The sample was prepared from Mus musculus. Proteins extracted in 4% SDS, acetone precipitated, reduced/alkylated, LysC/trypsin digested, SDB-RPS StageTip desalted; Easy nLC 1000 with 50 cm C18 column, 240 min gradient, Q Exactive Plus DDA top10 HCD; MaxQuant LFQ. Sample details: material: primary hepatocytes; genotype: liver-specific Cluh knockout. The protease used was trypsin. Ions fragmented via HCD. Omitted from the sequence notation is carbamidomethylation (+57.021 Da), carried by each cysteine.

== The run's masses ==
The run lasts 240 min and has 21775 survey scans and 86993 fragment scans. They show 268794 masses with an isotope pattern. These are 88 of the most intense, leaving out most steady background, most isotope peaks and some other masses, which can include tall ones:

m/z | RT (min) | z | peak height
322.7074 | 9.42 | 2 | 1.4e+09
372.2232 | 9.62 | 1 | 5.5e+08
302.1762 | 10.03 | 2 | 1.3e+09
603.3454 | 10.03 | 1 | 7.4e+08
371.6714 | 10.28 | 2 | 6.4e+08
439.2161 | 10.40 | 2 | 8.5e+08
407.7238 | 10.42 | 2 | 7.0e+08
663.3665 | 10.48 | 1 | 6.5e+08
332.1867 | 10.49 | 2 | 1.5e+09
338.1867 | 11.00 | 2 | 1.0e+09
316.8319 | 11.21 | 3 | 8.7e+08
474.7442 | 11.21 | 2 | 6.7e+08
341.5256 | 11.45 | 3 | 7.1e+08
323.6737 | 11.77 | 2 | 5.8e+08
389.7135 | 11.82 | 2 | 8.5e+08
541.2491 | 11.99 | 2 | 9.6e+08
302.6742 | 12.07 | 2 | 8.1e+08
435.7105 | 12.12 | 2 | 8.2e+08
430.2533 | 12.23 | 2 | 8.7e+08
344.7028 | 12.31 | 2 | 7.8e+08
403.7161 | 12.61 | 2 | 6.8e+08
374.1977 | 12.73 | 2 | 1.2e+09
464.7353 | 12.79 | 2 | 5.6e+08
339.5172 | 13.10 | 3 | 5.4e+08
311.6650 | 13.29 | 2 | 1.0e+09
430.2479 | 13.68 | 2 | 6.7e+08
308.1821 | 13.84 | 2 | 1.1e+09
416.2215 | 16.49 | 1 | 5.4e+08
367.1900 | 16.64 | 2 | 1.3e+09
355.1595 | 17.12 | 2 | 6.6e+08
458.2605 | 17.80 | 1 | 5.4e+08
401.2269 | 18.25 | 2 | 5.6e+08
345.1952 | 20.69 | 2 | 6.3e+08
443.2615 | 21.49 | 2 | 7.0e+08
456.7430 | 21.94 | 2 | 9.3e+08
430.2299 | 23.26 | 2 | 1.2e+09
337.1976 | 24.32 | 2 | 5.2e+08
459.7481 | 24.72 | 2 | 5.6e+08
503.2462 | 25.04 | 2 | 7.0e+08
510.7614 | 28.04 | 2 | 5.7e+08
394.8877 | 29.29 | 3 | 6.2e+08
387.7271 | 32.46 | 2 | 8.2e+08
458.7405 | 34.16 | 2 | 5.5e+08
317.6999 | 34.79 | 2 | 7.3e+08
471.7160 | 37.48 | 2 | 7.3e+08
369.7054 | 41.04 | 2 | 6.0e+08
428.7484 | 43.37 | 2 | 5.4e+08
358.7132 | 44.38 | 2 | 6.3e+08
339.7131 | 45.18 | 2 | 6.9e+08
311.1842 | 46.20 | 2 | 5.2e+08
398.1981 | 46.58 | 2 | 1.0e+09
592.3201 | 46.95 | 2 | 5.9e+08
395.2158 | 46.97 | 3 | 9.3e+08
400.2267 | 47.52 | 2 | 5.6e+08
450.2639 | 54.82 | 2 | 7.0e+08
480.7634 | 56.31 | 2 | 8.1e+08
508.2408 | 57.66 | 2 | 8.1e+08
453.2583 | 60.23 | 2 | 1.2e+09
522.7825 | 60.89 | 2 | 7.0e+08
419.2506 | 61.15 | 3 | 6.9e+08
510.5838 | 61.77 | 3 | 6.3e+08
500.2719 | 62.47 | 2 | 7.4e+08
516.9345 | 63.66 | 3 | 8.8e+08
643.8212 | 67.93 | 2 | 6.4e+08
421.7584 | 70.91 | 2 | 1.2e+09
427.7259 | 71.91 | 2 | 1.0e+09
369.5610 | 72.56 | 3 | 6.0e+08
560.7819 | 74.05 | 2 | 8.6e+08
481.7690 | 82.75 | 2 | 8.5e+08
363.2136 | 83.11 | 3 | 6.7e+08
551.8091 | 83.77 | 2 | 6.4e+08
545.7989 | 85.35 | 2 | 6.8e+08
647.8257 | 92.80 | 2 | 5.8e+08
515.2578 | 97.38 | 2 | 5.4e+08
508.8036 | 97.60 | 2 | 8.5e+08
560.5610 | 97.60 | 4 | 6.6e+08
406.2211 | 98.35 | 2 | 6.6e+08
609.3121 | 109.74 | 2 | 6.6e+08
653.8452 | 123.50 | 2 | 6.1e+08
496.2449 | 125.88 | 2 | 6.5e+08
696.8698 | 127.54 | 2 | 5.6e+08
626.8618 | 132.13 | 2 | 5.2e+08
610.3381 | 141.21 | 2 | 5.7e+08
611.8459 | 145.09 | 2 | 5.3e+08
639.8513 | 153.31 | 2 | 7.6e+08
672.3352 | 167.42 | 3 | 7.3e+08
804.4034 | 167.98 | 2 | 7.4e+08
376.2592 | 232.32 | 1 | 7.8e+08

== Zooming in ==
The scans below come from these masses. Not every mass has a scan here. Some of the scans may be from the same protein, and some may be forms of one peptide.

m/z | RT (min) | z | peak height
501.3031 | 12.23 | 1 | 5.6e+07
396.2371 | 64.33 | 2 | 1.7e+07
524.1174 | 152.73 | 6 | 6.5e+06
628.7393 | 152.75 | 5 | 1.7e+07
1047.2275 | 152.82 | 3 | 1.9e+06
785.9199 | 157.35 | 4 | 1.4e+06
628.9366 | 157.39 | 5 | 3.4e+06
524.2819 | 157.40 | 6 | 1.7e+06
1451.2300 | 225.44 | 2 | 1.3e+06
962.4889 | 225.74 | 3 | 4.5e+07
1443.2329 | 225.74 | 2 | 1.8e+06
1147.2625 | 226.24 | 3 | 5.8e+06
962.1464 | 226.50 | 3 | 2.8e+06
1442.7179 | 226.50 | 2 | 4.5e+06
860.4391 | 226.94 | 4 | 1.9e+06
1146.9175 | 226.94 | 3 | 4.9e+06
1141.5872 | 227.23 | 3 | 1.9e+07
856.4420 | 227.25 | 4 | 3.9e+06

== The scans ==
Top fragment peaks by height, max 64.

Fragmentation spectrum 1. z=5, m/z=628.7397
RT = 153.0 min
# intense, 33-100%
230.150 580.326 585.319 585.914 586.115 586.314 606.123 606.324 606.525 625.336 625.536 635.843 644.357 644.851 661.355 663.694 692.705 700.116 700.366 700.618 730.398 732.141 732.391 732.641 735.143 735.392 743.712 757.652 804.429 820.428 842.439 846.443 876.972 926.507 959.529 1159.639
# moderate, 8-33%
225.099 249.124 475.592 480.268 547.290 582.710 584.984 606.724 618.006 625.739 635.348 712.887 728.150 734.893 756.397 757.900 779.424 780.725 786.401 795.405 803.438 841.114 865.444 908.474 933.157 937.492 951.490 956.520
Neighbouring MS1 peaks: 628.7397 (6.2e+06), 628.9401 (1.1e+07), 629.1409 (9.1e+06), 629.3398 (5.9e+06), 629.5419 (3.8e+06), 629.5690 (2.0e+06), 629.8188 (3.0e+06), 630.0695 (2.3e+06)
Annotation: 846.443 y8 | 959.529 y9 | 480.268 y9^2 | 1159.639 y11 | 580.326 y11^2 | 644.357 y12^2 | 712.887 y13^2 | 475.592 y13^3 | 820.428 y15^2 | 547.290 y15^3 | 876.972 y16^2 | 584.984 y16^3 | 926.507 y17^2 | 618.006 y17^3 | 663.694 y18^3 | 692.705 y19^3 | 730.398 y20^3 | 779.424 y21^3 | 841.114 y23^3 | 933.157 y25^3 | 585.914 y26^5 | 606.123 y27^5 | 804.429 b7 | 951.490 b8 | 635.348 y12-H2O^2 | 625.336 parent-NH3^5 | 225.099 internal-SH | 230.150 internal-TK | 585.319 y16^3 13C | 586.115 y26^5 13C | 586.314 y26^5 13C2 | 606.324 y27^5 13C | 606.525 y27^5 13C2 | 606.724 y27^5 13C3 | 625.536 parent-NH3^5 13C | 625.739 parent-NH3^5 13C2
Sequences that fit:
#1 ITKFENAFLSHVISQHQSLLGNIRSDGK	very high
Protein: ATP synthase F(1) complex subunit alpha, mitochondrial (Atp5f1a, Q03265)

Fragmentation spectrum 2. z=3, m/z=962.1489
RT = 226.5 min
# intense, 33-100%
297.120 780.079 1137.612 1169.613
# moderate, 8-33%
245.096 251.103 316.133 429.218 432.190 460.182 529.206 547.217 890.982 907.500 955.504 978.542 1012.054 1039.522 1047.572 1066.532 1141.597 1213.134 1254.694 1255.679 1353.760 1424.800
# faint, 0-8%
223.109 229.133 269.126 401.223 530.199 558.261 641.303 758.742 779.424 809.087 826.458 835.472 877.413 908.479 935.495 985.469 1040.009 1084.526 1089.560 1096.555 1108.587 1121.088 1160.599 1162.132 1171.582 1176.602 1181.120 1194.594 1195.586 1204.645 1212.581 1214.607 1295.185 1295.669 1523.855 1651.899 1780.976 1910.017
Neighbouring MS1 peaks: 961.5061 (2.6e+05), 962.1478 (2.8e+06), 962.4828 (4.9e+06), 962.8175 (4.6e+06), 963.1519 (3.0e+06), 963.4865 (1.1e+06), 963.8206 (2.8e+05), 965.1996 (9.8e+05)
Annotation: 907.500 y8 | 978.542 y9 | 1141.597 y10 | 1254.694 y11 | 1353.760 y12 | 1424.800 y13 | 1523.855 y14 | 1651.899 y15 | 826.458 y15^2 | 1780.976 y16 | 890.982 y16^2 | 1910.017 y17 | 955.504 y17^2 | 1012.054 y18^2 | 1047.572 y19^2 | 1121.088 y20^2 | 1169.613 y21^2 | 1213.134 y22^2 | 297.120 b3 | 460.182 b4 | 547.217 b5 | 1137.612 y21-CH4SO^2 | 1160.599 y21-H2O^2 | 529.206 b5-H2O | 269.126 a3 | 432.190 a4 | 223.109 internal-YS-CO | 245.096 internal-PM(ox) | 251.103 internal-YS | 316.133 internal-PM(ox)A | 429.218 internal-PM(ox)AI | 558.261 internal-PM(ox)AIE
Sequences that fit:
#1 (pyro)-QGQYSPM(ox)AIEEQVAVIYAGVRGYLDK	very high
Protein: ATP synthase F(1) complex subunit alpha, mitochondrial (Atp5f1a, Q03265)

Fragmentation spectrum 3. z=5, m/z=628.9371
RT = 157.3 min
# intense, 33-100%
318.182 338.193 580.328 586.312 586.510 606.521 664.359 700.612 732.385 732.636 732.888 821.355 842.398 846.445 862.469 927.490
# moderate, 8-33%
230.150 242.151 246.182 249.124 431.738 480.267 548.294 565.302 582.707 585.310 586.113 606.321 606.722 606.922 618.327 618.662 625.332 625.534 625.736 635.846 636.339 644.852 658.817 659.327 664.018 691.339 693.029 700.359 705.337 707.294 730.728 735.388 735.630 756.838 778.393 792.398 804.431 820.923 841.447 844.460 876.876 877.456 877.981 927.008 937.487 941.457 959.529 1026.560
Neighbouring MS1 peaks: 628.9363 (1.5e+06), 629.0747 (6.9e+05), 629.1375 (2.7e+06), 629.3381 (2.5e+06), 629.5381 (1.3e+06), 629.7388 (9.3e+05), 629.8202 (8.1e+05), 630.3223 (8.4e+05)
Relative to scan 1, this peptide measures about 0.99 Da heavier. The peaks in common include scan 1's b7, y8, y9, y9^2 and y11^2. Shifted by that mass, divided by the ion's charge: scan 1's y12^2 to 644.852, y15^2 to 820.923, y16^2 to 877.456, y16^3 to 585.310, y17^2 to 927.008.
Annotation: 338.193 y6^2 | 846.445 y8 | 959.529 y9 | 480.267 y9^2 | 580.328 y11^2 | 644.852 y12^2 | 820.923 y15^2 | 877.456 y16^2 | 585.310 y16^3 | 927.008 y17^2 | 664.018 y18^3 | 693.029 y19^3 | 730.728 y20^3 | 841.447 y23^3 | 586.113 y26^5 | 606.321 y27^5 | 804.431 b7 | 618.327 b16^3 | 635.846 y12-H2O^2 | 636.339 y12-NH3^2 | 625.332 parent-H2O^5 | 625.534 parent-NH3^5 | 586.312 y26^5 13C | 586.510 y26^5 13C2 | 606.521 y27^5 13C | 606.722 y27^5 13C2 | 606.922 y27^5 13C3 | 618.662 b16^3 13C | 625.736 parent-NH3^5 13C
Sequences that fit:
#1 ITKFENAFLSHVISQHQ(deam)SLLGNIRSDGK	low
#2 ITKFENAFLSHVISQ(deam)HQSLLGNIRSDGK	very low
Protein: ATP synthase F(1) complex subunit alpha, mitochondrial (Atp5f1a, Q03265)

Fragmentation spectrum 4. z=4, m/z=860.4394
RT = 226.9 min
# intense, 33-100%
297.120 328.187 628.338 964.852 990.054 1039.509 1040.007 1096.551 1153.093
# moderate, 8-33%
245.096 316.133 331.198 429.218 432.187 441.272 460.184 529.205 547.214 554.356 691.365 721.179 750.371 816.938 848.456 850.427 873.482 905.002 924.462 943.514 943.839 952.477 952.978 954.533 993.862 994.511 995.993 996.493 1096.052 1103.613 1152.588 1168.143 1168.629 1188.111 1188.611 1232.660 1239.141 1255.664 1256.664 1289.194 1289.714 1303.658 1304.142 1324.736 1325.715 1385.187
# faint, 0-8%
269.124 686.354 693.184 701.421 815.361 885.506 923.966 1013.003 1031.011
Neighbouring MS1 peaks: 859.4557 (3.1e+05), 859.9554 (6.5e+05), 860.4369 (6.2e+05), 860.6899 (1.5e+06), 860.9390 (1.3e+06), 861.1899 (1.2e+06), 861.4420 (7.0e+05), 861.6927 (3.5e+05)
Against scan 2, the neutral mass is about 554.30 Da heavier. Recurring here: that scan's b3, b4 and b5. Moved by the same mass, divided by the ion's charge: that scan's y15^2 to 1103.613 (y20^2 here), y16^2 to 1168.143 (y21^2 here), y17^2 to 1232.660 (y22^2 here), y18^2 to 1289.194 (y23^2 here), y19^2 to 1324.736 (y24^2 here).
Annotation: 331.198 y3 | 701.421 y6 | 848.456 y15^2 | 905.002 y16^2 | 954.533 y17^2 | 990.054 y18^2 | 1103.613 y20^2 | 1168.143 y21^2 | 1232.660 y22^2 | 1289.194 y23^2 | 1324.736 y24^2 | 964.852 y26^3 | 993.862 y27^3 | 297.120 b3 | 460.184 b4 | 547.214 b5 | 529.205 b5-H2O | 1303.658 b24-NH3^2 | 269.124 a3 | 432.187 a4 | 316.133 internal-PM(ox)A | 429.218 internal-PM(ox)AI
Sequences that fit:
#1 (pyro)-QGQYSPM(ox)AIEEQVAVIYAGVRGYLDKLEPSK	high
Protein: ATP synthase F(1) complex subunit alpha, mitochondrial (Atp5f1a, Q03265)

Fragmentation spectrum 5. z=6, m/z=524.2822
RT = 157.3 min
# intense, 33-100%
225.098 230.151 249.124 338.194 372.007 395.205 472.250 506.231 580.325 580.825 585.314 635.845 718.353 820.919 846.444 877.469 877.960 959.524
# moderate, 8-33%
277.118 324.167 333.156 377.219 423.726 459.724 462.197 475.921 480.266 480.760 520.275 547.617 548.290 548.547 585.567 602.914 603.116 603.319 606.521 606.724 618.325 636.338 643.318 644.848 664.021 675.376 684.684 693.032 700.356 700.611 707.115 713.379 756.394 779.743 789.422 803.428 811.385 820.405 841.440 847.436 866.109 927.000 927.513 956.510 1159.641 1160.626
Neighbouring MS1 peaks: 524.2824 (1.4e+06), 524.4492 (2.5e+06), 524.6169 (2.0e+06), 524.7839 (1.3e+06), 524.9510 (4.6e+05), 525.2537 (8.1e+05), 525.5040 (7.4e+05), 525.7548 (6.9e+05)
Against scan 1, the neutral mass is about 0.99 Da heavier. The peaks in common include that scan's y8, y9, y9^2, y11 and y11^2. Moved by the same mass, divided by the ion's charge: scan 1's y13^2 to 713.379, y13^3 to 475.921, y15^2 to 820.919, y15^3 to 547.617, y16^2 to 877.469.
Annotation: 675.376 y6 | 338.194 y6^2 | 789.422 y7 | 846.444 y8 | 423.726 y8^2 | 959.524 y9 | 480.266 y9^2 | 1159.641 y11 | 580.325 y11^2 | 713.379 y13^2 | 475.921 y13^3 | 820.919 y15^2 | 547.617 y15^3 | 877.469 y16^2 | 585.314 y16^3 | 664.021 y18^3 | 693.032 y19^3 | 779.743 y21^3 | 803.428 y22^3 | 841.440 y23^3 | 644.848 b11^2 | 927.000 b16^2 | 618.325 b16^3 | 636.338 y12-NH3^2 | 1160.626 y21-NH3^2 | 635.845 b11-H2O^2 | 225.098 internal-SH | 230.151 internal-TK | 249.124 internal-FE-CO | 277.118 internal-FE | 324.167 internal-SHV | 333.156 internal-NAF | 377.219 internal-TKF | 462.197 internal-FENA | 472.250 internal-IRSD | 580.825 y11^2 13C
Sequences that fit:
#1 ITKFENAFLSHVISQHQ(deam)SLLGNIRSDGK	high
#2 ITKFENAFLSHVISQ(deam)HQSLLGNIRSDGK	very low
Protein: ATP synthase F(1) complex subunit alpha, mitochondrial (Atp5f1a, Q03265)

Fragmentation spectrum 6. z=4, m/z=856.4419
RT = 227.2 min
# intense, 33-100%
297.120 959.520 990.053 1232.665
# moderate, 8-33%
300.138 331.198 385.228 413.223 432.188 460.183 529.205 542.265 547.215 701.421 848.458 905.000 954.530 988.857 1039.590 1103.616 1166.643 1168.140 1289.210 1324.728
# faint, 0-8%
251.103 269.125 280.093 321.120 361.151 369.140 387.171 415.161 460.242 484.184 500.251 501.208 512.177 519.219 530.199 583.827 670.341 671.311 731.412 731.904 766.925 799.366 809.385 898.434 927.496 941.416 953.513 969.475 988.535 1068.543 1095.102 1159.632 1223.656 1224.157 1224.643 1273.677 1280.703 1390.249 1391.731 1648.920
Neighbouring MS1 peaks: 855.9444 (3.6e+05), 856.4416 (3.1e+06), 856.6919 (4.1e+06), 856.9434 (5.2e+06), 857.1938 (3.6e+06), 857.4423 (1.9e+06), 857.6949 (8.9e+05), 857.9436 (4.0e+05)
Compared with scan 4, the neutral mass is about 15.99 Da lighter. Recurring here: that scan's y16^2, y17^2, y18^2, y20^2, y21^2, y22^2, y23^2 and y24^2. Shifted by that mass, divided by the ion's charge: scan 4's y26^3 to 959.520, y27^3 to 988.535.
Annotation: 331.198 y3 | 460.242 y4 | 701.421 y6 | 731.412 y13^2 | 766.925 y14^2 | 848.458 y15^2 | 905.000 y16^2 | 954.530 y17^2 | 990.053 y18^2 | 1039.590 y19^2 | 1103.616 y20^2 | 1168.140 y21^2 | 1232.665 y22^2 | 1289.210 y23^2 | 1324.728 y24^2 | 1390.249 y25^2 | 959.520 y26^3 | 988.535 y27^3 | 297.120 b3 | 460.183 b4 | 547.215 b5 | 1095.102 y20-NH3^2 | 1159.632 y21-NH3^2 | 1223.656 y22-H2O^2 | 1224.157 y22-NH3^2 | 1280.703 y23-NH3^2 | 280.093 b3-NH3 | 529.205 b5-H2O | 941.416 b9-H2O | 269.125 a3 | 432.188 a4 | 519.219 a5 | 251.103 internal-YS | 300.138 internal-PMA | 387.171 internal-SPMA | 413.223 internal-PMAI | 542.265 internal-PMAIE | 671.311 internal-PMAIEE
Sequences that fit:
#1 (pyro)-QGQYSPMAIEEQVAVIYAGVRGYLDKLEPSK	very high
Protein: ATP synthase F(1) complex subunit alpha, mitochondrial (Atp5f1a, Q03265)

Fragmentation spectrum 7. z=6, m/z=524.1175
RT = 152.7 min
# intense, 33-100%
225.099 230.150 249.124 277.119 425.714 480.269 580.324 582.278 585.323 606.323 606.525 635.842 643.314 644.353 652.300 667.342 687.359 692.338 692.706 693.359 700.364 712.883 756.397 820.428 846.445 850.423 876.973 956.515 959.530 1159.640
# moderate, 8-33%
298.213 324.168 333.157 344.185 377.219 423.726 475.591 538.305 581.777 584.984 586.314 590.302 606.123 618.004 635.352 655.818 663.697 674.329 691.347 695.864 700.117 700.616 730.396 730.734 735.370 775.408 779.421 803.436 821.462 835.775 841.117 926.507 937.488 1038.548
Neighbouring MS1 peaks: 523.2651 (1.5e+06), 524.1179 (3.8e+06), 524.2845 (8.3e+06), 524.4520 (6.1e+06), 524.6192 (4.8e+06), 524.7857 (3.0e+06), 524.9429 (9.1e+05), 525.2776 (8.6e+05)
The same neutral mass as scan 1, in a different charge state and at about the same time. Shared peaks include that scan's y16^3, y17^2, y17^3, y18^3, y19^3, y20^3, y21^3 and y23^3.
Annotation: 846.445 y8 | 423.726 y8^2 | 959.530 y9 | 480.269 y9^2 | 1159.640 y11 | 580.324 y11^2 | 644.353 y12^2 | 712.883 y13^2 | 475.591 y13^3 | 820.428 y15^2 | 876.973 y16^2 | 584.984 y16^3 | 926.507 y17^2 | 618.004 y17^3 | 663.697 y18^3 | 1038.548 y19^2 | 692.706 y19^3 | 730.396 y20^3 | 779.421 y21^3 | 841.117 y23^3 | 635.352 y12-H2O^2 | 635.842 b11-H2O^2 | 324.168 internal-SHV | 333.157 internal-NAF | 377.219 internal-TKF | 585.323 y16^3 13C | 730.734 y20^3 13C
Sequences that fit:
#1 ITKFENAFLSHVISQHQSLLGNIRSDGK	high
Protein: ATP synthase F(1) complex subunit alpha, mitochondrial (Atp5f1a, Q03265)

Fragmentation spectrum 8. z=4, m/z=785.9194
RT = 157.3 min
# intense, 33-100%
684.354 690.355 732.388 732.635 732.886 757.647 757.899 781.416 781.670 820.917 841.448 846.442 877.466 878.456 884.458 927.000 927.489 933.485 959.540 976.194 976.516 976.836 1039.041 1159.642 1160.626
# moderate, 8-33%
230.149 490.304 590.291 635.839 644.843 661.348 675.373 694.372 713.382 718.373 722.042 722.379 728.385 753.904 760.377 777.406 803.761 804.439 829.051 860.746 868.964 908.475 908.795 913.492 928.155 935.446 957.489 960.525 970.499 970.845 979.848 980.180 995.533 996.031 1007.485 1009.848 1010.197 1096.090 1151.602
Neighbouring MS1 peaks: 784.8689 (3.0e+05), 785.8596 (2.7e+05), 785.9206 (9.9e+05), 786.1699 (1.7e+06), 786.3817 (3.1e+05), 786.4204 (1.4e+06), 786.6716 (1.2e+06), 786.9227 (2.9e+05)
Same neutral mass as scan 5, at another charge and at about the same time. A modification may sit on another residue here, which would move the fragments between the two sites. The peaks in common include that scan's b11^2, y6, y8, y9, y11, y15^2, y16^2 and y23^3.
Annotation: 675.373 y6 | 846.442 y8 | 959.540 y9 | 1159.642 y11 | 777.406 y14^2 | 820.917 y15^2 | 877.466 y16^2 | 927.000 y17^2 | 995.533 y18^2 | 1039.041 y19^2 | 841.448 y23^3 | 884.458 y24^3 | 933.485 y25^3 | 976.194 y26^3 | 732.388 y26^4 | 1009.848 y27^3 | 757.647 y27^4 | 490.304 b4 | 804.439 b7 | 1151.602 b10 | 644.843 b11^2 | 694.372 b12^2 | 927.489 b16^2 | 661.348 b17^3 | 690.355 b18^3 | 979.848 b26^3 | 868.964 y16-NH3^2 | 1160.626 y21-NH3^2 | 635.839 b11-H2O^2 | 781.416 parent-H2O^4 | 781.670 parent-NH3^4 | 230.149 internal-TK | 732.635 y26^4 13C | 732.886 y26^4 13C2 | 757.899 y27^4 13C | 980.180 b26^3 13C
Sequences that fit:
#1 ITKFENAFLSHVISQ(deam)HQSLLGNIRSDGK	low
#2 ITKFENAFLSHVISQHQ(deam)SLLGNIRSDGK	very low
Protein: ATP synthase F(1) complex subunit alpha, mitochondrial (Atp5f1a, Q03265)

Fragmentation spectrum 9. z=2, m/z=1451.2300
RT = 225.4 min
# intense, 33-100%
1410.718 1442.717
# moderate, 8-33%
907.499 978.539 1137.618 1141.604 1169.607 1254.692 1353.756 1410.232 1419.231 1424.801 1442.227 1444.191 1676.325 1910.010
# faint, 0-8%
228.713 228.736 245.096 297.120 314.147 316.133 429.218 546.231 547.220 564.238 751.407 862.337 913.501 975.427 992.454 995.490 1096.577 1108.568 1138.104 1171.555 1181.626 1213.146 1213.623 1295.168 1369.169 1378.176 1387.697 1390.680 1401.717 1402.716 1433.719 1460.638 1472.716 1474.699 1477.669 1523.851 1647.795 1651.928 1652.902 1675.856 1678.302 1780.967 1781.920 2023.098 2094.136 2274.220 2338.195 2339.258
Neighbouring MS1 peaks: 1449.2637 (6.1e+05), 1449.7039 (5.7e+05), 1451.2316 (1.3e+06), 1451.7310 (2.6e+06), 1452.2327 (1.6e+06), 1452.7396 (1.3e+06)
Compared with scan 2, the neutral mass is about 17.02 Da heavier. The peaks in common include that scan's y12, y13, y14, y15, y16, y17, y21^2 and y22^2. Shifted by that mass: that scan's b3 to 314.147, b5 to 564.238.
Annotation: 751.407 y6 | 907.499 y8 | 978.539 y9 | 1141.604 y10 | 1254.692 y11 | 1353.756 y12 | 1424.801 y13 | 1523.851 y14 | 1651.928 y15 | 1780.967 y16 | 1910.010 y17 | 2023.098 y18 | 2094.136 y19 | 2338.195 y21 | 1169.607 y21^2 | 1213.146 y22^2 | 314.147 b3 | 564.238 b5 | 992.454 b9 | 1477.669 b13 | 1647.795 b15 | 1378.176 b25^2 | 2274.220 y21-CH4SO | 1137.618 y21-CH4SO^2 | 297.120 b3-NH3 | 546.231 b5-H2O | 547.220 b5-NH3 | 862.337 b8-NH3 | 975.427 b9-NH3 | 1460.638 b13-NH3 | 1369.169 b25-H2O^2 | 1419.231 parent-CH4SO^2 | 1442.227 parent-H2O^2 | 1442.717 parent-NH3^2 | 245.096 internal-PM(ox) | 316.133 internal-PM(ox)A | 429.218 internal-PM(ox)AI
Sequences that fit:
#1 QGQYSPM(ox)AIEEQVAVIYAGVRGYLDK	very high
Protein: ATP synthase F(1) complex subunit alpha, mitochondrial (Atp5f1a, Q03265)

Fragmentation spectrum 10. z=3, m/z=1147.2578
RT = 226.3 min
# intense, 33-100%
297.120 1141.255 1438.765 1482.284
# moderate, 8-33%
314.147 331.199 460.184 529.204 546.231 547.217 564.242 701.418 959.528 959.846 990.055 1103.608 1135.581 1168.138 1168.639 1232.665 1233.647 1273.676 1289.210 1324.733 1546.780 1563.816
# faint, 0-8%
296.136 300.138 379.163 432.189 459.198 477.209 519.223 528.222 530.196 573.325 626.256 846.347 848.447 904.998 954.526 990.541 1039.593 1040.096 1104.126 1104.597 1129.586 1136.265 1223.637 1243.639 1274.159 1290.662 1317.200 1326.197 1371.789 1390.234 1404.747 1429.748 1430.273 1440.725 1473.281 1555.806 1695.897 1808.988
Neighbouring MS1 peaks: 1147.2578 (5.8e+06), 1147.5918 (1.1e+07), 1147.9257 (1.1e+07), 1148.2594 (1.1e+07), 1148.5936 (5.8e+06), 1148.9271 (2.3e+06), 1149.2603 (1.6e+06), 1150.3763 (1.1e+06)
Compared with scan 6, this peptide measures about 17.01 Da heavier. Shared peaks include that scan's y18^2, y19^2, y20^2, y21^2, y22^2, y23^2, y24^2 and y25^2. Moved by the same mass: scan 6's b5 to 564.242.
Annotation: 331.199 y3 | 573.325 y5 | 701.418 y6 | 1695.897 y15 | 848.447 y15^2 | 1808.988 y16 | 904.998 y16^2 | 954.526 y17^2 | 990.055 y18^2 | 1039.593 y19^2 | 1103.608 y20^2 | 1168.138 y21^2 | 1232.665 y22^2 | 1289.210 y23^2 | 1324.733 y24^2 | 1390.234 y25^2 | 1438.765 y26^2 | 1482.284 y27^2 | 1563.816 y28^2 | 314.147 b3 | 477.209 b4 | 564.242 b5 | 1223.637 y22-H2O^2 | 1429.748 y26-H2O^2 | 1430.273 y26-NH3^2 | 1473.281 y27-H2O^2 | 296.136 b3-H2O | 297.120 b3-NH3 | 459.198 b4-H2O | 460.184 b4-NH3 | 546.231 b5-H2O | 547.217 b5-NH3 | 846.347 b8-NH3 | 1546.780 b28-NH3^2 | 1141.255 parent-H2O^3 | 300.138 internal-PMA | 379.163 internal-QYS | 1040.096 y19^2 13C | 1168.639 y21^2 13C
Sequences that fit:
#1 QGQYSPMAIEEQVAVIYAGVRGYLDKLEPSK	very high
Protein: ATP synthase F(1) complex subunit alpha, mitochondrial (Atp5f1a, Q03265)

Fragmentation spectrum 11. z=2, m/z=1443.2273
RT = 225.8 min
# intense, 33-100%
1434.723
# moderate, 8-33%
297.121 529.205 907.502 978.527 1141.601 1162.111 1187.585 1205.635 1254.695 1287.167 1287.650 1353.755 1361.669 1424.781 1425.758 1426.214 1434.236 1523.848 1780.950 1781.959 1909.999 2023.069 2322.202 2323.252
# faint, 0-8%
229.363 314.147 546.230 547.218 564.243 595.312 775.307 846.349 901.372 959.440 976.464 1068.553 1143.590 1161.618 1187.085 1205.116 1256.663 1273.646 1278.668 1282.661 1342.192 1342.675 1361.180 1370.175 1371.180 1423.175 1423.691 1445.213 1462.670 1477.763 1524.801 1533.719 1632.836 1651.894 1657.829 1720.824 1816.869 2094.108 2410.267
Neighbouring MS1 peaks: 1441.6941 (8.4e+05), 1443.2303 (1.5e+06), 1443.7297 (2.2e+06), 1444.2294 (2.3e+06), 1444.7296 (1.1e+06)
Relative to scan 9, this peptide measures about 16.01 Da lighter. Recurring here: that scan's y12, y13, y14, y15, y16, y17, y18 and y19. Shifted by that mass, divided by the ion's charge: that scan's b9 to 976.464, b25^2 to 1370.175, y21 to 2322.202, y21^2 to 1161.618.
Annotation: 595.312 y5 | 907.502 y8 | 978.527 y9 | 1141.601 y10 | 1254.695 y11 | 1353.755 y12 | 1424.781 y13 | 1523.848 y14 | 1651.894 y15 | 1780.950 y16 | 1909.999 y17 | 2023.069 y18 | 2094.108 y19 | 2322.202 y21 | 1161.618 y21^2 | 1205.116 y22^2 | 314.147 b3 | 564.243 b5 | 976.464 b9 | 1370.175 b25^2 | 1342.192 y24-NH3^2 | 297.121 b3-NH3 | 546.230 b5-H2O | 547.218 b5-NH3 | 775.307 b7-NH3 | 846.349 b8-NH3 | 959.440 b9-NH3 | 1361.180 b25-H2O^2 | 1361.669 b25-NH3^2 | 1434.236 parent-H2O^2 | 1434.723 parent-NH3^2 | 1162.111 y21^2 13C | 1781.959 y16 13C
Sequences that fit:
#1 QGQYSPMAIEEQVAVIYAGVRGYLDK	very high
Protein: ATP synthase F(1) complex subunit alpha, mitochondrial (Atp5f1a, Q03265)

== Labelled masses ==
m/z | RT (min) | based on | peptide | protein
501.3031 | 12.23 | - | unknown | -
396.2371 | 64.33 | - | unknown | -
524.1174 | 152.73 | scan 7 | ITKFENAFLSHVISQHQSLLGNIRSDGK | Atp5f1a
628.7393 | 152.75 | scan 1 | ITKFENAFLSHVISQHQSLLGNIRSDGK | Atp5f1a
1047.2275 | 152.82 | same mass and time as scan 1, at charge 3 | ITKFENAFLSHVISQHQSLLGNIRSDGK | Atp5f1a
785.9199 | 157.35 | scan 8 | ITKFENAFLSHVISQ(deam)HQSLLGNIRSDGK (site uncertain) | Atp5f1a
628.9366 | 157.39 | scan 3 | ITKFENAFLSHVISQHQ(deam)SLLGNIRSDGK (site uncertain) | Atp5f1a
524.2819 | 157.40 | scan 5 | ITKFENAFLSHVISQHQ(deam)SLLGNIRSDGK (site uncertain) | Atp5f1a
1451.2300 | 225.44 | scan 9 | QGQYSPM(ox)AIEEQVAVIYAGVRGYLDK | Atp5f1a
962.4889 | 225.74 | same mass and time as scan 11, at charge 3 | QGQYSPMAIEEQVAVIYAGVRGYLDK | Atp5f1a
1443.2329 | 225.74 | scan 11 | QGQYSPMAIEEQVAVIYAGVRGYLDK | Atp5f1a
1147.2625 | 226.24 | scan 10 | QGQYSPMAIEEQVAVIYAGVRGYLDKLEPSK | Atp5f1a
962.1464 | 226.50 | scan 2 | (pyro)-QGQYSPM(ox)AIEEQVAVIYAGVRGYLDK | Atp5f1a
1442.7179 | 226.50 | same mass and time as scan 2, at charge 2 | (pyro)-QGQYSPM(ox)AIEEQVAVIYAGVRGYLDK | Atp5f1a
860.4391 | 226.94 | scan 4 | (pyro)-QGQYSPM(ox)AIEEQVAVIYAGVRGYLDKLEPSK | Atp5f1a
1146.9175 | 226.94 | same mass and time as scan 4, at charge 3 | (pyro)-QGQYSPM(ox)AIEEQVAVIYAGVRGYLDKLEPSK | Atp5f1a
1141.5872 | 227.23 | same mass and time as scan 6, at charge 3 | (pyro)-QGQYSPMAIEEQVAVIYAGVRGYLDKLEPSK | Atp5f1a
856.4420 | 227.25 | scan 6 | (pyro)-QGQYSPMAIEEQVAVIYAGVRGYLDKLEPSK | Atp5f1a

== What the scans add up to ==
- Scans 1, 2, 3, 4, 5, 6, 7, 8, 9, 10 and 11: 3 peptides of ATP synthase F(1) complex subunit alpha, mitochondrial (Atp5f1a, Q03265). These scans cover residues 473-531 of its 553 residues.